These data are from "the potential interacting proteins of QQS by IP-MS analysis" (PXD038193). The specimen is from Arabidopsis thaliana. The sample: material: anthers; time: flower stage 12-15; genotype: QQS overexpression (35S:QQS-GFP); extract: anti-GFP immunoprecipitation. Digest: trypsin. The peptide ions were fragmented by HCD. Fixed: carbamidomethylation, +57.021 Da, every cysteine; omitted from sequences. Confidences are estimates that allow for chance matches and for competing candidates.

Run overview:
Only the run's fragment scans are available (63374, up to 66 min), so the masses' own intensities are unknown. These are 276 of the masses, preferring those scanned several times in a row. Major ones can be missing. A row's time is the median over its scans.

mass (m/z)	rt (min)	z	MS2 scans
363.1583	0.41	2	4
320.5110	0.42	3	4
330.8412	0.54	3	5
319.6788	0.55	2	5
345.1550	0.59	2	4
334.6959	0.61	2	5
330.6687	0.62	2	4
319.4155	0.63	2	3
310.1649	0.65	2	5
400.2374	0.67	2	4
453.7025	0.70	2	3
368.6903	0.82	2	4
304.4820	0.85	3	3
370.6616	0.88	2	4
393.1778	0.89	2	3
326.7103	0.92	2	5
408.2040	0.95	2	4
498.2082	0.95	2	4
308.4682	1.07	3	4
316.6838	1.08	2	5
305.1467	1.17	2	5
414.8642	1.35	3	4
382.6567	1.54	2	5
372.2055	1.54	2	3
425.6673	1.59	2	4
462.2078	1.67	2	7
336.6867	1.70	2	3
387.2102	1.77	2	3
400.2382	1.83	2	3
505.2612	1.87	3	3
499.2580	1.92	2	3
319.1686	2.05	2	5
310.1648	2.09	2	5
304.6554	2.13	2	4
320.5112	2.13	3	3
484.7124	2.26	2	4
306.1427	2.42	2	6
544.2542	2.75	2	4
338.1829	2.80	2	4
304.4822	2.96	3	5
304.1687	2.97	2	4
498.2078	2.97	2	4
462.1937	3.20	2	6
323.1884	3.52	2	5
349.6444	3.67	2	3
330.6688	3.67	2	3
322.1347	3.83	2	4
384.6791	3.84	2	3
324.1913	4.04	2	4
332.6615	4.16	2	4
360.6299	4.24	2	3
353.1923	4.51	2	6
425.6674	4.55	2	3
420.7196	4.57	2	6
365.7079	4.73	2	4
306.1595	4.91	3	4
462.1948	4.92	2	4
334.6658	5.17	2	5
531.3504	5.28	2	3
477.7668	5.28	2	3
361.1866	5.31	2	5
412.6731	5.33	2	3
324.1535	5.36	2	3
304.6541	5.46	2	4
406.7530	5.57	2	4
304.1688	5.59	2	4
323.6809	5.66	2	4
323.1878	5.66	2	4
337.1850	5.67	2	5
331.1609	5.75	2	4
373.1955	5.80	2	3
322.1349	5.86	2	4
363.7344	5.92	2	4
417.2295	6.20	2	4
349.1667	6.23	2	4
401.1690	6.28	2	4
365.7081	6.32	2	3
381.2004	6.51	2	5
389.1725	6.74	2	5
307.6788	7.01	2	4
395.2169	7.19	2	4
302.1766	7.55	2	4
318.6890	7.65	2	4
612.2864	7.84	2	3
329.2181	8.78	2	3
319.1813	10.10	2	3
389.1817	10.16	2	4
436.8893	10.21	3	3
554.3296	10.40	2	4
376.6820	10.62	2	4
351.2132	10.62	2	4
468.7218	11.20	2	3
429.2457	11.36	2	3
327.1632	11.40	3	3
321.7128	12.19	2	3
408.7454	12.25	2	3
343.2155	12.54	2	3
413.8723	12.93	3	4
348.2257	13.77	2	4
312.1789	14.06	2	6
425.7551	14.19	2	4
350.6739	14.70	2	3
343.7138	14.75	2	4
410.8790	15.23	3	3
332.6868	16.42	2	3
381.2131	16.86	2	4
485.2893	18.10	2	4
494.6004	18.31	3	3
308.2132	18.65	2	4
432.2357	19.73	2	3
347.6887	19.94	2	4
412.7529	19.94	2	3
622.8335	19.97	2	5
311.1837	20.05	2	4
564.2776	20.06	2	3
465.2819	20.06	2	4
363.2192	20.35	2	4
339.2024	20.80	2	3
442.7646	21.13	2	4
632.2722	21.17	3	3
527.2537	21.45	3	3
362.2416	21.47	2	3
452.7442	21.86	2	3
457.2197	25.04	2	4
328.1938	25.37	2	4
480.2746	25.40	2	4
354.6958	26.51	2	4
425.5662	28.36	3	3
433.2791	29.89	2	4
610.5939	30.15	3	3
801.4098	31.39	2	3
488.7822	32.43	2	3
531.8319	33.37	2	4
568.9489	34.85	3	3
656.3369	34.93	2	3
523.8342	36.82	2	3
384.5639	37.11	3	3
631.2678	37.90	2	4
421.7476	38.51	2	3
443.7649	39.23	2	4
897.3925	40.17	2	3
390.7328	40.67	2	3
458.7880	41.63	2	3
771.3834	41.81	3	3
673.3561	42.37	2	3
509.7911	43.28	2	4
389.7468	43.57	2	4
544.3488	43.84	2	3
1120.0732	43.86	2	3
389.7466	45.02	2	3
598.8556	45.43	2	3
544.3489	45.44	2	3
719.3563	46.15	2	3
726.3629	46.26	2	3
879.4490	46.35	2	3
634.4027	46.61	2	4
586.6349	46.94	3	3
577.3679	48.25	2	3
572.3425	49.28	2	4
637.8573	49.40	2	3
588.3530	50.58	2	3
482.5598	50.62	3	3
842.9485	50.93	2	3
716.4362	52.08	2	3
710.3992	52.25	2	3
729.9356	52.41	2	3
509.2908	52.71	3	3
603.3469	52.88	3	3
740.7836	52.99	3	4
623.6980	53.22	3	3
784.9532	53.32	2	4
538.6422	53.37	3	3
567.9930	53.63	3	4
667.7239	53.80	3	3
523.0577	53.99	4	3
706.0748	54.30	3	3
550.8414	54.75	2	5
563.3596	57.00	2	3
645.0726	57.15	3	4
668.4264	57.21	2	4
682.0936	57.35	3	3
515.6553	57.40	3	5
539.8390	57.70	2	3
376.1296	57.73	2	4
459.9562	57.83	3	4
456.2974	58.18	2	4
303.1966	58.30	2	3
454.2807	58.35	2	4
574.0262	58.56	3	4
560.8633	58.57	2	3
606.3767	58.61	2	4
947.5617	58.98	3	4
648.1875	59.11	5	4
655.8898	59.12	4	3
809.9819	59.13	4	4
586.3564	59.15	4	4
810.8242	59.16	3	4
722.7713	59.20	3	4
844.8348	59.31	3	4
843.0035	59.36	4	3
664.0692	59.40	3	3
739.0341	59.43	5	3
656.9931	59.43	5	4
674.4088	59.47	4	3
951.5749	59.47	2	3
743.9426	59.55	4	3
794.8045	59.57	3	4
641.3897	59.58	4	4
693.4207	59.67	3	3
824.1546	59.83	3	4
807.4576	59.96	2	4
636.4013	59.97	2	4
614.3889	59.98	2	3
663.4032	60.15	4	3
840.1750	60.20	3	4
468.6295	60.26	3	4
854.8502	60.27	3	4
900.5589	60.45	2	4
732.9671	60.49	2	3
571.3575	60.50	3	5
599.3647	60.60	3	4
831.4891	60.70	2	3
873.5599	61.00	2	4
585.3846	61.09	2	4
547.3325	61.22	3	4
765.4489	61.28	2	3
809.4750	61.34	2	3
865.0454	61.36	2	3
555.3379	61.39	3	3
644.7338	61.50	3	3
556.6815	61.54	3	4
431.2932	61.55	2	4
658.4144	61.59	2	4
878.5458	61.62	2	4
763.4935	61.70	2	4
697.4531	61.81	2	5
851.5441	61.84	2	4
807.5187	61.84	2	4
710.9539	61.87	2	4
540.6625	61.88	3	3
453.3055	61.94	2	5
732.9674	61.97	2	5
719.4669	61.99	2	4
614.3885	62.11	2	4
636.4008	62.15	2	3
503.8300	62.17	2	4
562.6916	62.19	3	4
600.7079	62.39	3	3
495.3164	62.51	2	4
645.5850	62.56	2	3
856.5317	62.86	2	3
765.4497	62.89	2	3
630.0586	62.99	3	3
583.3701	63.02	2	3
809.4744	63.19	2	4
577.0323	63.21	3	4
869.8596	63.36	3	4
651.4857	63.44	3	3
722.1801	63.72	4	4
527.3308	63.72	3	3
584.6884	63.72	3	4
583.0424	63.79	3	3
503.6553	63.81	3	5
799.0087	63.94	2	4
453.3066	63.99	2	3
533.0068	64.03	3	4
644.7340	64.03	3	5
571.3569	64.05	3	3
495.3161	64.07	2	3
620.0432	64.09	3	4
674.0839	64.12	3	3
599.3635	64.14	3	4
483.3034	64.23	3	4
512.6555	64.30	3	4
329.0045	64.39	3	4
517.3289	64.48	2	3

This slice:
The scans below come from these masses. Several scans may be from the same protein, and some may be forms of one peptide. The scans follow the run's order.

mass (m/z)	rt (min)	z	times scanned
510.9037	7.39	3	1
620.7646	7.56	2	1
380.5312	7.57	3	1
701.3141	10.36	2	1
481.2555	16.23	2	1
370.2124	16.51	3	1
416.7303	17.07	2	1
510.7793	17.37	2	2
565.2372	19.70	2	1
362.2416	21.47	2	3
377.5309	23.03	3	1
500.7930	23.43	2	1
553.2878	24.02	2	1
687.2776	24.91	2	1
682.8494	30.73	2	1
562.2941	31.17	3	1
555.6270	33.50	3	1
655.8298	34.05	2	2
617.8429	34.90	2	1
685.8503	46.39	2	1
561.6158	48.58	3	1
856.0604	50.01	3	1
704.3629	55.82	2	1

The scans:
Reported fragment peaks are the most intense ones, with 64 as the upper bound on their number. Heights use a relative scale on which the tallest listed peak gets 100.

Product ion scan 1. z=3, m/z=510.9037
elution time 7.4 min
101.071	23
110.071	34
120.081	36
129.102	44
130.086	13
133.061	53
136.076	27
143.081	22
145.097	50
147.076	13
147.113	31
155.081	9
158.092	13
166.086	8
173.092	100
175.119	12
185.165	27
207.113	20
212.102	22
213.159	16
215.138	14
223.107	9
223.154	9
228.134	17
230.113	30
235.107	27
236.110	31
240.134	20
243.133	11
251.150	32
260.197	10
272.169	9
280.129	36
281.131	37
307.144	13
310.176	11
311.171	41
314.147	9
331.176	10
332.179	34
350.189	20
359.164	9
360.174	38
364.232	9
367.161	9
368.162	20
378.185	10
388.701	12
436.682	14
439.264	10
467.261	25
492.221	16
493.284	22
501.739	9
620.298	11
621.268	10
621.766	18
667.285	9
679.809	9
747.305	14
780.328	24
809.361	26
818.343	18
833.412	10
Match: TAVQNAQASSEHCK (probable)
Protein: AUGMIN subunit 5 (AUG5, Q9FMB4)
Fragment matches:
- 101.071: Q immonium
- 110.071: H immonium
- 129.102: y1-H2O
- 130.086: y1-NH3
- 145.097: a2
- 147.113: y1
- 155.081: b2-H2O
- 173.092: b2
- 307.144: y2
- 314.147: internal QNA
- 621.268: y11-H2O++
- 621.766: y11-NH3++
- 679.809: y12++
- 747.305: y6
- 818.343: y7

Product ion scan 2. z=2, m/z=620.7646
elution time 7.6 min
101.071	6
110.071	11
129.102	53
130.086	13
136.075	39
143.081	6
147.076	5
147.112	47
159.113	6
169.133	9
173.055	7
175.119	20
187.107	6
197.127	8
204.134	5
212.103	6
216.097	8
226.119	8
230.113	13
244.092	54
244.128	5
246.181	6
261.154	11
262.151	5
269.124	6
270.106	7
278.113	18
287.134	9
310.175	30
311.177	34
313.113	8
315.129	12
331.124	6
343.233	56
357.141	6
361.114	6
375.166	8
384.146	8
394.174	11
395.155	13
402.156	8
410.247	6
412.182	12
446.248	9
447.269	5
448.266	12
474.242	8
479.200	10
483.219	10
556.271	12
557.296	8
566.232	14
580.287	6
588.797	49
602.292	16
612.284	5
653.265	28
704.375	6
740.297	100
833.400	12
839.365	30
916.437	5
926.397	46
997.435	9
Match: GDAASVSSSGSCR (confident)
Protein: Glutamine--fructose-6-phosphate aminotransferase [isomerizing] 1 (GFAT1, Q9LIP9)
Fragment matches:
- 173.055: b2
- 175.119: y1
- 212.103: internal AAS-H2O
- 216.097: a3
- 230.113: internal AAS
- 244.092: b3
- 287.134: a4
- 315.129: b4
- 384.146: b5-H2O
- 402.156: b5
- 479.200: y4
- 483.219: b6-H2O
- 566.232: y5
- 653.265: y6
- 740.297: y7
- 839.365: y8
- 926.397: y9
- 997.435: y10

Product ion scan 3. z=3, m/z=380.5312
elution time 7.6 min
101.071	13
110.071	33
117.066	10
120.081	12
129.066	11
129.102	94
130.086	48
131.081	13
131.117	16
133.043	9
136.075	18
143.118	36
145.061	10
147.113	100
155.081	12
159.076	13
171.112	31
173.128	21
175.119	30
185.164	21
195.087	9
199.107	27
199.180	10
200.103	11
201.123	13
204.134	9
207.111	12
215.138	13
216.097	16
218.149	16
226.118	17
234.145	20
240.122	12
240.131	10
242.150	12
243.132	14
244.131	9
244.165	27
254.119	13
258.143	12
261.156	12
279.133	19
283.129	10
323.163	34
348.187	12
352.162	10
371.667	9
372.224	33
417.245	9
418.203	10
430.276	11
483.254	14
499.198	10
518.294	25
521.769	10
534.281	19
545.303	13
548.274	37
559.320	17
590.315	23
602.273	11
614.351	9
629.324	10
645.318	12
Match: PGGGTHVSVGSGK (confident)
Protein: BURP domain protein RD22 (RD22, Q08298)
Fragment matches:
- 110.071: H immonium
- 129.102: y1-H2O
- 130.086: y1-NH3
- 147.113: y1
- 155.081: b2
- 204.134: y2
- 216.097: internal GGT
- 226.118: internal SVG-H2O
- 244.131: internal SVG
- 254.119: b6++
- 348.187: y4
- 352.162: b5-H2O
- 521.769: y12++

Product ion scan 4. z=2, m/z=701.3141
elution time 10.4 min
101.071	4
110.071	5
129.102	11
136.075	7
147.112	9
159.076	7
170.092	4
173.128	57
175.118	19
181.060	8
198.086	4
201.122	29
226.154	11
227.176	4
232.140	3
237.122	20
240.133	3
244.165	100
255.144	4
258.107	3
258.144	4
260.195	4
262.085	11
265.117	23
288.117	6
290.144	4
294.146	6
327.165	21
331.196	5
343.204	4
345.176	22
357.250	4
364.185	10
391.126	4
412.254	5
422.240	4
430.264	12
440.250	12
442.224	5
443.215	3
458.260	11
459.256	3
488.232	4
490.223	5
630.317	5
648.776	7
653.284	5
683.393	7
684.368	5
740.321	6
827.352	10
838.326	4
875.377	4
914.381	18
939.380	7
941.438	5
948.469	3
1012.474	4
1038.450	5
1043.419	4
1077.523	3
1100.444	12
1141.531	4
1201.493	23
Match: TVTGESSSYAEDR (confident)
Protein: AUGMIN subunit 5 (AUG5, Q9FMB4)
Fragment matches:
- 136.075: Y immonium
- 173.128: a2
- 175.118: y1
- 201.122: b2
- 240.133: internal VTG-H2O
- 258.144: internal VTG
- 288.117: internal TGE
- 290.144: y2
- 488.232: b5
- 490.223: y4
- 653.284: y5
- 740.321: y6
- 827.352: y7
- 914.381: y8
- 1043.419: y9
- 1100.444: y10
- 1201.493: y11

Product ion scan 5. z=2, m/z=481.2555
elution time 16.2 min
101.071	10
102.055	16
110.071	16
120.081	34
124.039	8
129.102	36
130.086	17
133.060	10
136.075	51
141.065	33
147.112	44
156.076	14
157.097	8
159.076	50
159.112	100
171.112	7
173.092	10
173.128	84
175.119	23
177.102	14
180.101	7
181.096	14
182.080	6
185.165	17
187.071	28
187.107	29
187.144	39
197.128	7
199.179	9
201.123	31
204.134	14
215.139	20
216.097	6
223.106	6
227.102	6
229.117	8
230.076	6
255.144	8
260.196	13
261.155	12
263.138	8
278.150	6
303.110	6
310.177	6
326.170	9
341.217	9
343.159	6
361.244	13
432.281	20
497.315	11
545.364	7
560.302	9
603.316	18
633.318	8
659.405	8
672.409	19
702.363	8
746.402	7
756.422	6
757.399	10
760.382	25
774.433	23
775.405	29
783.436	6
Match: GEDNLATLK isolated at M+1 (probable) / SVATPEVMK (unlikely)
Fragment matches under the best match:
- 102.055: E immonium
- 129.102: y1-H2O
- 130.086: y1-NH3
- 147.112: y1
- 159.076: a2
- 187.071: b2
- 260.196: y2
- 343.159: internal DNL
- 361.244: y3
- 432.281: y4
- 545.364: y5
- 659.405: y6
- 756.422: y7-H2O
- 774.433: y7

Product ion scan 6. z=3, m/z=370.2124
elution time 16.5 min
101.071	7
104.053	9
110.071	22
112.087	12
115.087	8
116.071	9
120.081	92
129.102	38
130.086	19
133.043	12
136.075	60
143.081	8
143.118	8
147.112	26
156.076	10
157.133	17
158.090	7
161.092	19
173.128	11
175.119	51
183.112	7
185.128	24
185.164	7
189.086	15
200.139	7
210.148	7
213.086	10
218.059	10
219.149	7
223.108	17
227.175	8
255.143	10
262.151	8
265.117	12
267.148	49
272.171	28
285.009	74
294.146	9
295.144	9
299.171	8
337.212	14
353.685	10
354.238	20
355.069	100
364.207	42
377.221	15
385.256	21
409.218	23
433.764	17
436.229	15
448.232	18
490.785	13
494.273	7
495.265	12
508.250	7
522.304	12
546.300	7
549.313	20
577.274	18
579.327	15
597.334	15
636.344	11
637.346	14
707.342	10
Match: QNLRPDIPR (confident)
Protein: Serine/threonine-protein kinase 52 (CBC2, Q9FGB1)
Fragment matches:
- 101.071: a1
- 112.087: R-NH3 immonium
- 158.090: y1-NH3
- 175.119: y1
- 255.143: y2-NH3
- 272.171: y2
- 299.171: y5++
- 353.685: b6-H2O++
- 364.207: precursor-H2O+++
- 377.221: y6++
- 385.256: y3
- 433.764: y7++
- 490.785: y8++
- 495.265: b4-NH3
- 579.327: y5-H2O
- 597.334: y5
- 707.342: b6-NH3

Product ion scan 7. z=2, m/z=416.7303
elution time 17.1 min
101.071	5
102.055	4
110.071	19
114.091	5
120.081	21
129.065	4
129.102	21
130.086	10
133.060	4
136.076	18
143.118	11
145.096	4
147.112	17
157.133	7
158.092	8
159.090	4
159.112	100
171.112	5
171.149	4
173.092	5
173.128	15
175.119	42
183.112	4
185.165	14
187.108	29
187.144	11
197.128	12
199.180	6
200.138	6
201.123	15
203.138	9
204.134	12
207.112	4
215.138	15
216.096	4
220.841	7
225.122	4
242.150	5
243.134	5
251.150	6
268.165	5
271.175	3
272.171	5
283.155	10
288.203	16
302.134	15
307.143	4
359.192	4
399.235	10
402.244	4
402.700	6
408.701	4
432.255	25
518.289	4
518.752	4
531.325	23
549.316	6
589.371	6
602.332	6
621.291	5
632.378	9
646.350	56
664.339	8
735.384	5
Match: SVDVGSLR (probable)
Protein: Cytochrome b-c1 complex subunit Rieske-1, mitochondrial (UCR1-1, Q94JS0) (or a close relative)
Fragment matches:
- 158.092: y1-NH3
- 159.112: a2
- 173.128: internal SL-CO
- 175.119: y1
- 183.112: internal SL-H2O
- 187.108: b2
- 201.123: internal SL
- 271.175: y2-NH3
- 288.203: y2
- 302.134: b3
- 432.255: y4
- 531.325: y5
- 646.350: y6

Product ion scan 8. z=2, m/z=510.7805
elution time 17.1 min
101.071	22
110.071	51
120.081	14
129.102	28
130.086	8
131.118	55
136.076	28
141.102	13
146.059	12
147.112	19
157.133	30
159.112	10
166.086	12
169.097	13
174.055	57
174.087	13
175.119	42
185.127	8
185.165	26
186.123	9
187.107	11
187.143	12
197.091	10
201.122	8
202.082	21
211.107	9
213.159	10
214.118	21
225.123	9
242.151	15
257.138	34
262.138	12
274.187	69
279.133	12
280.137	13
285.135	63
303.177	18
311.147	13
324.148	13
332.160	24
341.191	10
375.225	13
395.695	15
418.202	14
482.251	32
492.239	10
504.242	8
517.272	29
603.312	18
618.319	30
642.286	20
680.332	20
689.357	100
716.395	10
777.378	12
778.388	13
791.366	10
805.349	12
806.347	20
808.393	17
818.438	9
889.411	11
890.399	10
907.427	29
Match: LVQYVDAGR (probable)
Protein: 3-hydroxyacyl-CoA dehydrogenase family protein (At3g15290, Q9LDF5)
Fragment matches:
- 101.071: Q immonium
- 136.076: Y immonium
- 175.119: y1
- 185.165: a2
- 213.159: b2
- 303.177: y3
- 332.160: y6-NH3++
- 395.695: y7-H2O++
- 418.202: y4
- 517.272: y5
- 680.332: y6
- 791.366: y7-NH3
- 808.393: y7

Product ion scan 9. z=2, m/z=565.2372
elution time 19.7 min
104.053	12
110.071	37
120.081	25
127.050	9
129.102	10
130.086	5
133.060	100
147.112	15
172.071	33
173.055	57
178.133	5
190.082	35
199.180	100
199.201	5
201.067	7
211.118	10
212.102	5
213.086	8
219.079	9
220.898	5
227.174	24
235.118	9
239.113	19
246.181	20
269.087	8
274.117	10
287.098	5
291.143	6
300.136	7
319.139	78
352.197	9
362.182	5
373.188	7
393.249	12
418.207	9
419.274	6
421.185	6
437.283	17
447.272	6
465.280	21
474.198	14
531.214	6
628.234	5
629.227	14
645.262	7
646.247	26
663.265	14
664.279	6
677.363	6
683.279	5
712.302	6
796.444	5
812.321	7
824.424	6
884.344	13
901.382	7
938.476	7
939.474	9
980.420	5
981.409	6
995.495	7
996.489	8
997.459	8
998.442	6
Match: MSVEFDNCK (probable)
Protein: Chaperonin 60 subunit beta 1, chloroplastic (CPN60B1, P21240)
Fragment matches:
- 104.053: M immonium
- 120.081: F immonium
- 129.102: y1-H2O
- 130.086: y1-NH3
- 147.112: y1
- 201.067: b2-H2O
- 219.079: b2
- 300.136: b3-H2O
- 421.185: y3
- 683.279: y5
- 812.321: y6
- 980.420: y8-H2O

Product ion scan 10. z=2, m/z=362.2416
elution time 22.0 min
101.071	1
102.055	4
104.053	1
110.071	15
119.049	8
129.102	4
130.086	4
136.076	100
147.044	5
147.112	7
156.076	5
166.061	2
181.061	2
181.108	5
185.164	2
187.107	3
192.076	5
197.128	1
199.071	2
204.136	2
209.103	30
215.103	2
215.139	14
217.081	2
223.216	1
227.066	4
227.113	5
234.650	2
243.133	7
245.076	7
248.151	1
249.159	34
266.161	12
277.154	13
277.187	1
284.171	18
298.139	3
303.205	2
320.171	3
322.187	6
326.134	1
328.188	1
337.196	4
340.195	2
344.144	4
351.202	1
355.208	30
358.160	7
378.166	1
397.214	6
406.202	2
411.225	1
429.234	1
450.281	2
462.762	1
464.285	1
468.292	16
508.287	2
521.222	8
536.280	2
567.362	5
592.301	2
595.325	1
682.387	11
Match: none found
Part of the spectrum fits: YLEDVIAHK (3+, m/z 363.20): y1 147.112, b2 277.154, y2 284.171, y3 355.208, y4 468.292, b4 521.222, y5 567.362, y6 682.387

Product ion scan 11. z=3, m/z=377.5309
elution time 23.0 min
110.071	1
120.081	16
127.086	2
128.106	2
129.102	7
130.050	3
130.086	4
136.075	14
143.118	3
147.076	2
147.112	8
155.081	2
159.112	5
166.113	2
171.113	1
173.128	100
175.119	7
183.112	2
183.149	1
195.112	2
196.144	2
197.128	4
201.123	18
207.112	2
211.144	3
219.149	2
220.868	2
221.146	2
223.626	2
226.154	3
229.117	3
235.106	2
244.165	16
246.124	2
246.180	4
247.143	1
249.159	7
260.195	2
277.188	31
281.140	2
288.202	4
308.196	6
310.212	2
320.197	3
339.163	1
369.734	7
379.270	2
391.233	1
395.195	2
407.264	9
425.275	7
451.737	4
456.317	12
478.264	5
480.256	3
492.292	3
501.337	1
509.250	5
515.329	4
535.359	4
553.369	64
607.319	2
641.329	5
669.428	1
Match: LDLLDDDRR (probable)
Protein: Abscisic acid receptor PYL1 (PYL1, Q8VZS8)
Fragment matches:
- 166.113: y2++
- 175.119: y1
- 201.123: a2
- 223.626: y3++
- 229.117: b2
- 281.140: y4++
- 395.195: y6++
- 451.737: y7++
- 509.250: y8++

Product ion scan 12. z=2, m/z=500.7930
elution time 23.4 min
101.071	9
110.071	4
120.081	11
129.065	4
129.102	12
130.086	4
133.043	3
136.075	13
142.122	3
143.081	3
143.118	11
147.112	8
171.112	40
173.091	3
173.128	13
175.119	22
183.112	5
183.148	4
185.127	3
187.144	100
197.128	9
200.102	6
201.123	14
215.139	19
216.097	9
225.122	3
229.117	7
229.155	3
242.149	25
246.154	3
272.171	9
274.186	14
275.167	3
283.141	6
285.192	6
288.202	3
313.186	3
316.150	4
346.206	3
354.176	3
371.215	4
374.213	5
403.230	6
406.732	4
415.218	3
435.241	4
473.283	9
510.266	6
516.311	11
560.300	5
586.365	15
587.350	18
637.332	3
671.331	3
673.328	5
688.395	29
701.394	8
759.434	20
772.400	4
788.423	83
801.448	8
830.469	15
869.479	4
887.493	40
Match: IGAATALEVR (confident)
Protein: Glycosyl hydrolase family protein (BGLC1, A0A1P8BG25)
Fragment matches:
- 143.118: a2
- 171.112: b2
- 175.119: y1
- 200.102: internal GAA
- 242.149: b3
- 274.186: y2
- 285.192: a4
- 313.186: b4
- 371.215: y7-H2O++
- 403.230: y3
- 406.732: y8-H2O++
- 415.218: internal TALE
- 435.241: y9-H2O++
- 516.311: y4
- 587.350: y5
- 688.395: y6
- 759.434: y7
- 830.469: y8
- 869.479: y9-H2O
- 887.493: y9

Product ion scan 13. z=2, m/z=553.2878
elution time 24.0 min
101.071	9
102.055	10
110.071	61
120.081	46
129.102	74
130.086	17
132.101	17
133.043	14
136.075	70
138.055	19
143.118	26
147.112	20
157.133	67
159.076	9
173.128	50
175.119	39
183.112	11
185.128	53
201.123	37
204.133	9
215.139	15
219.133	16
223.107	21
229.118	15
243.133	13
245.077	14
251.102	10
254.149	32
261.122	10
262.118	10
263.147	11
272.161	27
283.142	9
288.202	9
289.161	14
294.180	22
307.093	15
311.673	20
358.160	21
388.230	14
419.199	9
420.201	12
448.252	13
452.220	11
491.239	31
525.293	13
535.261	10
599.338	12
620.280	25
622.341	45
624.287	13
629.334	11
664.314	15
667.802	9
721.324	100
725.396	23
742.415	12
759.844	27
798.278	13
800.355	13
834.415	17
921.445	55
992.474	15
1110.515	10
Match: LASITEAMNR (confident)
Protein: Abscisic acid receptor PYL1 (PYL1, Q8VZS8)
Fragment matches:
- 102.055: E immonium
- 157.133: a2
- 175.119: y1
- 185.128: b2
- 254.149: b3-H2O
- 272.161: b3
- 289.161: y2
- 420.201: y3
- 452.220: y8-H2O++
- 491.239: y4
- 620.280: y5
- 721.324: y6
- 834.415: y7
- 921.445: y8
- 992.474: y9

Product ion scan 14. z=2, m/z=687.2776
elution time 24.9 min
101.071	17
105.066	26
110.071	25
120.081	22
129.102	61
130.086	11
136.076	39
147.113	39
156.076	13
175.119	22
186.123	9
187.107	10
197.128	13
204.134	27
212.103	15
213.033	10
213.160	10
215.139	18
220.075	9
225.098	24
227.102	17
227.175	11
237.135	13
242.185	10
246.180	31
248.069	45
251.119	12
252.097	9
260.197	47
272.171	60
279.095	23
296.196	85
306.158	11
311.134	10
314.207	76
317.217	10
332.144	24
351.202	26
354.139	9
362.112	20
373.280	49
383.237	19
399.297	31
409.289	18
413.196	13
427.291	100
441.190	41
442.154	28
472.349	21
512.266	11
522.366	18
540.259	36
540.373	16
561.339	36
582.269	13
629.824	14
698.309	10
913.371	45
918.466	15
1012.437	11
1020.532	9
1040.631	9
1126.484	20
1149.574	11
Match: SCNVSEDFEMR (probable)
Protein: Abscisic acid receptor PYL1 (PYL1, Q8VZS8)
Fragment matches:
- 120.081: F immonium
- 175.119: y1
- 220.075: a2
- 248.069: b2
- 306.158: y2
- 362.112: b3
- 582.269: y4
- 913.371: y7
- 1012.437: y8
- 1126.484: y9

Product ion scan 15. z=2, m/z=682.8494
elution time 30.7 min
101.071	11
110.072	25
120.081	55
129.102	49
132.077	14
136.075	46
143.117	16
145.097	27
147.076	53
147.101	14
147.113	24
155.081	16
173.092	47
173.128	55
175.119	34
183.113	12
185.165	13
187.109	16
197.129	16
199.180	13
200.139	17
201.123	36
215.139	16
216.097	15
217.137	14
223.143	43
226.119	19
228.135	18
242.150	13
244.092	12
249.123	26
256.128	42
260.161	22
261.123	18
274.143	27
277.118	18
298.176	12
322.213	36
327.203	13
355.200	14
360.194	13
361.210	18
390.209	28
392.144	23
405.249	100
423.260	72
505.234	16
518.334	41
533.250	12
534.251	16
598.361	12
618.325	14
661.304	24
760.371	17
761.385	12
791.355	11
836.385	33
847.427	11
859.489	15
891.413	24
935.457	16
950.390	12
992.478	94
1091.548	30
Match: TATVGVW(diox)IDAGSR (probable)
Protein: Probable mitochondrial-processing peptidase subunit beta, mitochondrial (MPPbeta, Q42290)
Fragment matches:
- 145.097: a2
- 155.081: b2-H2O
- 173.092: b2
- 175.119: y1
- 216.097: internal AGS
- 244.092: internal DAG
- 256.128: b3-H2O
- 274.143: b3
- 355.200: b4-H2O
- 390.209: y4
- 505.234: y5
- 618.325: y6
- 836.385: y7
- 935.457: y8
- 992.478: y9
- 1091.548: y10

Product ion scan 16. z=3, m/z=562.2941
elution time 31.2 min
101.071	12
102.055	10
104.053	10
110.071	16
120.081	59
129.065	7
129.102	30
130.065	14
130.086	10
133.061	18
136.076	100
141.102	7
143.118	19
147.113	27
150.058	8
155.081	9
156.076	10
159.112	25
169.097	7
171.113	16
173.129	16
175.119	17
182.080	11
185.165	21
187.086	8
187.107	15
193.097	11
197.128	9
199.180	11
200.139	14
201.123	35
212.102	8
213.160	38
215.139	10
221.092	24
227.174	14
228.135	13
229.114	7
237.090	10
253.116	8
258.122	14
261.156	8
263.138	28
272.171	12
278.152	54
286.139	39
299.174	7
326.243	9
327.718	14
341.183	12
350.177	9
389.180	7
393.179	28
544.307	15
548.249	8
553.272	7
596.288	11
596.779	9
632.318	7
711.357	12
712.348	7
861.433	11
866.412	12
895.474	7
Match: AHVQQFLATEDALNK (probable)
Protein: AUGMIN subunit 5 (AUG5, Q9FMB4)
Fragment matches:
- 101.071: Q immonium
- 102.055: E immonium
- 110.071: H immonium
- 120.081: F immonium
- 129.102: y1-H2O
- 130.086: y1-NH3
- 147.113: y1
- 261.156: y2
- 711.357: b6
- 861.433: y8
- 895.474: b8

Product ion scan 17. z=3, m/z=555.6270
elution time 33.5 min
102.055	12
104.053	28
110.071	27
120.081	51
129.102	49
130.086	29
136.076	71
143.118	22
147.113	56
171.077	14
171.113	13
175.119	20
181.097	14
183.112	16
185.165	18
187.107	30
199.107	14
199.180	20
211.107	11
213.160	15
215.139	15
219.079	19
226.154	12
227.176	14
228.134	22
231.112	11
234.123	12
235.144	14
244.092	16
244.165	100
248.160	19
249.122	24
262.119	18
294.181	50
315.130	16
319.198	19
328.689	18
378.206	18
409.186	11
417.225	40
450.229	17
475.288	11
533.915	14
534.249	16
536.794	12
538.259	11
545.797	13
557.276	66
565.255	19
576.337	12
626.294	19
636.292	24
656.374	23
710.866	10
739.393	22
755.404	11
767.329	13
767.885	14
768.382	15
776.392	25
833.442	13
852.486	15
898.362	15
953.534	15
Match: INEAFHTLYTGVATK (confident)
Protein: 3-hydroxyacyl-CoA dehydrogenase family protein (At3g15290, Q9LDF5)
Fragment matches:
- 102.055: E immonium
- 110.071: H immonium
- 120.081: F immonium
- 129.102: y1-H2O
- 130.086: y1-NH3
- 136.076: Y immonium
- 147.113: y1
- 211.107: b2-NH3
- 228.134: b2
- 248.160: y2
- 315.130: internal NEA
- 319.198: y3
- 475.288: y5
- 536.794: y10-H2O++
- 545.797: y10++
- 557.276: b5-H2O
- 576.337: y6
- 710.866: y13-NH3++
- 739.393: y7
- 767.885: y14-NH3++
- 768.382: y14-NH3++ M+1
- 776.392: y14++
- 852.486: y8
- 953.534: y9

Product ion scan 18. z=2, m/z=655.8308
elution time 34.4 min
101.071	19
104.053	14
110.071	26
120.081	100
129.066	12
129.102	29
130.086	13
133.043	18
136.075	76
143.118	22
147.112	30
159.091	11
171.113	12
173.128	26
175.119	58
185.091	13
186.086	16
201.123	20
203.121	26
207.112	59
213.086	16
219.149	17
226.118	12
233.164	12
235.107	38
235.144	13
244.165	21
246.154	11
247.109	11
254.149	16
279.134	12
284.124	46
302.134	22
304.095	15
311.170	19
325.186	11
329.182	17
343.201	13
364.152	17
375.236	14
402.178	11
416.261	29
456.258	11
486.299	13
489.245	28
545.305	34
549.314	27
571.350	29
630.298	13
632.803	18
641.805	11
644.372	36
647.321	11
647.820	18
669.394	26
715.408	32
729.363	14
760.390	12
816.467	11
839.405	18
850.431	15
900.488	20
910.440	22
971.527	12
Match: YAEMFPQVTPK (likely)
Protein: Protein ENHANCER OF LHP1 1 (EOL1, F4JF14), if the peptide is right
Fragment matches:
- 101.071: Q immonium
- 104.053: M immonium
- 120.081: F immonium
- 129.102: y1-H2O
- 130.086: y1-NH3
- 136.075: Y immonium
- 147.112: y1
- 207.112: a2
- 235.107: b2
- 244.165: y2
- 311.170: internal QVT-H2O
- 325.186: internal PQV
- 329.182: internal QVT
- 364.152: b3
- 647.321: precursor-NH3++
- 669.394: y6
- 816.467: y7

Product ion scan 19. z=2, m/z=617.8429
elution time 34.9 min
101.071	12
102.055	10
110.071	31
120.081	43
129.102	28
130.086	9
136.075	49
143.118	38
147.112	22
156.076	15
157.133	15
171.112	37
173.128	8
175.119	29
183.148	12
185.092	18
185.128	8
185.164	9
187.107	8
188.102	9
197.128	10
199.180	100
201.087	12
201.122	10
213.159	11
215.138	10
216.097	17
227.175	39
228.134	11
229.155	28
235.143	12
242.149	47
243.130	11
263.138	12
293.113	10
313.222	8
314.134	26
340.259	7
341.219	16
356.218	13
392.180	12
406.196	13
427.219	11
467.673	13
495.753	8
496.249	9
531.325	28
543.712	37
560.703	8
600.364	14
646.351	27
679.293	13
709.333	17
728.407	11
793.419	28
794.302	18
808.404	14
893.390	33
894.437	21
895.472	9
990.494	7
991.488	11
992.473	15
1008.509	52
Match: LINTFDGSIVR (confident)
Protein: Protein ENHANCER OF LHP1 1 (EOL1, F4JF14)
Fragment matches:
- 120.081: F immonium
- 175.119: y1
- 199.180: a2
- 227.175: b2
- 313.222: a3
- 341.219: b3
- 495.753: y9-H2O++
- 496.249: y9-NH3++
- 531.325: y5
- 646.351: y6
- 793.419: y7
- 990.494: y9-H2O
- 991.488: y9-NH3
- 1008.509: y9

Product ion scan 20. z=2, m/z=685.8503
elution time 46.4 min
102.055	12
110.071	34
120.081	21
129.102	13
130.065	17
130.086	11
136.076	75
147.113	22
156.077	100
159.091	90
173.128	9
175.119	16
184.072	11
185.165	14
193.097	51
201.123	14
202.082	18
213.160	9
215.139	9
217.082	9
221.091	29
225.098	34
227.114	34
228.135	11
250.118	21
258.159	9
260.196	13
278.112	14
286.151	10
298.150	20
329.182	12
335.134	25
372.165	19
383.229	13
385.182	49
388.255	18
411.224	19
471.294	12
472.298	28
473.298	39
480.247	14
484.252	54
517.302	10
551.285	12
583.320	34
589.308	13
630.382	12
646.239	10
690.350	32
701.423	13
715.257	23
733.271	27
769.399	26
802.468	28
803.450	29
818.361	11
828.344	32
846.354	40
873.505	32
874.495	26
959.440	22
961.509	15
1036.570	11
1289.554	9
Match: GYNYATALEGALK (confident)
Protein: Glutamine--fructose-6-phosphate aminotransferase [isomerizing] 1 (GFAT1, Q9LIP9)
Fragment matches:
- 102.055: E immonium
- 129.102: y1-H2O
- 130.086: y1-NH3
- 136.076: Y immonium
- 147.113: y1
- 193.097: a2
- 221.091: b2
- 260.196: y2
- 335.134: b3
- 388.255: y4
- 517.302: y5
- 630.382: y6
- 701.423: y7
- 802.468: y8
- 873.505: y9
- 1036.570: y10

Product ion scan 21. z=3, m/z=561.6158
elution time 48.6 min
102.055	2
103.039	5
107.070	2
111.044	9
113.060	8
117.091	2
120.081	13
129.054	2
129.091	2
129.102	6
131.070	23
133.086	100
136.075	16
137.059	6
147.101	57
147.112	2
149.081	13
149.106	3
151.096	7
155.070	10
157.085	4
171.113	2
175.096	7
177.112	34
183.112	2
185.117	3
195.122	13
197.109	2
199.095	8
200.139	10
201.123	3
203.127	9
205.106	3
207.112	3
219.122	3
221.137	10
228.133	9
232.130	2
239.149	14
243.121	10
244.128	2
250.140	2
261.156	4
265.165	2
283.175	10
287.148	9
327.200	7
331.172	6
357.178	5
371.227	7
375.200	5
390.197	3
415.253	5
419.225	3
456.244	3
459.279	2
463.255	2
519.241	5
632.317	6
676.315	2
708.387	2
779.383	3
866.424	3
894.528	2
Match: NLEVPTYSFLEENK (confident)
Protein: Cytochrome b-c1 complex subunit Rieske-1, mitochondrial (UCR1-1, Q94JS0) (or a close relative)
Fragment matches:
- 102.055: E immonium
- 120.081: F immonium
- 129.102: y1-H2O
- 136.075: Y immonium
- 147.112: y1
- 200.139: a2
- 228.133: b2
- 244.128: y2-NH3
- 261.156: y2
- 357.178: b3
- 390.197: y3
- 456.244: b4
- 519.241: y4
- 632.317: y5
- 779.383: y6
- 866.424: y7

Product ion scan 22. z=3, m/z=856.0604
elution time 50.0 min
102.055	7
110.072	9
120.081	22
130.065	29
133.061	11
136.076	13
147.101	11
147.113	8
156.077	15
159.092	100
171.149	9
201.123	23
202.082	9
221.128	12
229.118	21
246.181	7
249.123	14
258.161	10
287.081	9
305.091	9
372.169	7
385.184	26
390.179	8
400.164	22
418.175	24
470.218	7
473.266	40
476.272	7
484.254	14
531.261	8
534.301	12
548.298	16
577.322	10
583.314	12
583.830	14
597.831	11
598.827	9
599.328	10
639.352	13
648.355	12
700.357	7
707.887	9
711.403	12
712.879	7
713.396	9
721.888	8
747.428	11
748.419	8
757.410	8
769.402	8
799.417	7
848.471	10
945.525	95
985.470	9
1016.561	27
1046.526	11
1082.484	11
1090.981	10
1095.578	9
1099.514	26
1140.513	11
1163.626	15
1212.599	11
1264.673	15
Match: none found

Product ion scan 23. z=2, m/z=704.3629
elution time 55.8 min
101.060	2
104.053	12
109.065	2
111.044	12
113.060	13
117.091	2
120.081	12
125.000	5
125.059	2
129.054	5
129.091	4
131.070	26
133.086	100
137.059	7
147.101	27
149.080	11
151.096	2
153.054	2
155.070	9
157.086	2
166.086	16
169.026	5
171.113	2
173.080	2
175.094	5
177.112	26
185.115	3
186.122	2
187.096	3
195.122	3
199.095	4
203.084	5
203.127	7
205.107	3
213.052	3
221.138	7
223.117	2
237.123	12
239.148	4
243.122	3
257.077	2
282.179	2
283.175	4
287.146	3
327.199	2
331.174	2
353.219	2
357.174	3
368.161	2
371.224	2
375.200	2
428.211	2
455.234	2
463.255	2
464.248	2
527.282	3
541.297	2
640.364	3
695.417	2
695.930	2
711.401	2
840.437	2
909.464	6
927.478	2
Match: VAINEIAESIMAF (confident)
Protein: Probable mitochondrial-processing peptidase subunit beta, mitochondrial (MPPbeta, Q42290)
Fragment matches:
- 104.053: M immonium
- 120.081: F immonium
- 166.086: y1
- 171.113: b2
- 237.123: y2
- 368.161: y3
- 527.282: b5
- 640.364: b6
- 711.401: b7
- 840.437: b8
- 909.464: b9-H2O
- 927.478: b9

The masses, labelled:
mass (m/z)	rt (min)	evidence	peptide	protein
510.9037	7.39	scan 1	TAVQNAQASSEHCK	AUG5
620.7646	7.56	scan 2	GDAASVSSSGSCR	GFAT1
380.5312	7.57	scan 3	PGGGTHVSVGSGK	RD22
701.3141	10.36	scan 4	TVTGESSSYAEDR	AUG5
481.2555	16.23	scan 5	GEDNLATLK isolated at M+1	-
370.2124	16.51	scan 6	QNLRPDIPR	CBC2
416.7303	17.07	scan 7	SVDVGSLR	UCR1-1 (or a close relative)
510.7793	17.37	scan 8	LVQYVDAGR	3-hydroxyacyl-CoA dehydrogenase family protein (Q9LDF5)
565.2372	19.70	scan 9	MSVEFDNCK	CPN60B1
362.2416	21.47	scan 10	not assigned	-
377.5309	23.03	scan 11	LDLLDDDRR	PYL1
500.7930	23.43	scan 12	IGAATALEVR	BGLC1
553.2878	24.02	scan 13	LASITEAMNR	PYL1
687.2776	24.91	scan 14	SCNVSEDFEMR	PYL1
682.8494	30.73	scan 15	TATVGVW(diox)IDAGSR	MPPbeta
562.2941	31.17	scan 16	AHVQQFLATEDALNK	AUG5
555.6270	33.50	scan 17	INEAFHTLYTGVATK	3-hydroxyacyl-CoA dehydrogenase family protein (Q9LDF5)
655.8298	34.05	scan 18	YAEMFPQVTPK (uncertain)	EOL1, if the peptide is right
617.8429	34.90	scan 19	LINTFDGSIVR	EOL1
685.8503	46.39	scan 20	GYNYATALEGALK	GFAT1
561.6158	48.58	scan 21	NLEVPTYSFLEENK	UCR1-1 (or a close relative)
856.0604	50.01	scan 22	not assigned	-
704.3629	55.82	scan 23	VAINEIAESIMAF	MPPbeta

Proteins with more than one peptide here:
- Scans 1, 4 and 16: 3 peptides of AUGMIN subunit 5 (AUG5, Q9FMB4). These scans cover residues 108-120, 402-416 and 734-747 of its 796 residues.
- Scans 2 and 20: 2 peptides of Glutamine--fructose-6-phosphate aminotransferase [isomerizing] 1 (GFAT1, Q9LIP9). These scans cover residues 540-552 and 617-629 of its 677 residues.
- Scans 7 and 21: 2 peptides of Cytochrome b-c1 complex subunit Rieske-1, mitochondrial (UCR1-1, Q94JS0). These scans cover residues 187-194 and 255-268 of its 272 residues. Each could also come from a close relative.
- Scans 8 and 17: 2 peptides of 3-hydroxyacyl-CoA dehydrogenase family protein (At3g15290, Q9LDF5). These scans cover residues 198-212 and 263-271 of its 294 residues.
- Scans 11, 13 and 14: 3 peptides of Abscisic acid receptor PYL1 (PYL1, Q8VZS8). These scans cover residues 91-101, 123-131 and 201-210 of its 221 residues.
- Scans 15 and 23: 2 peptides of Probable mitochondrial-processing peptidase subunit beta, mitochondrial (MPPbeta, Q42290). These scans cover residues 118-130 and 383-395 of its 531 residues.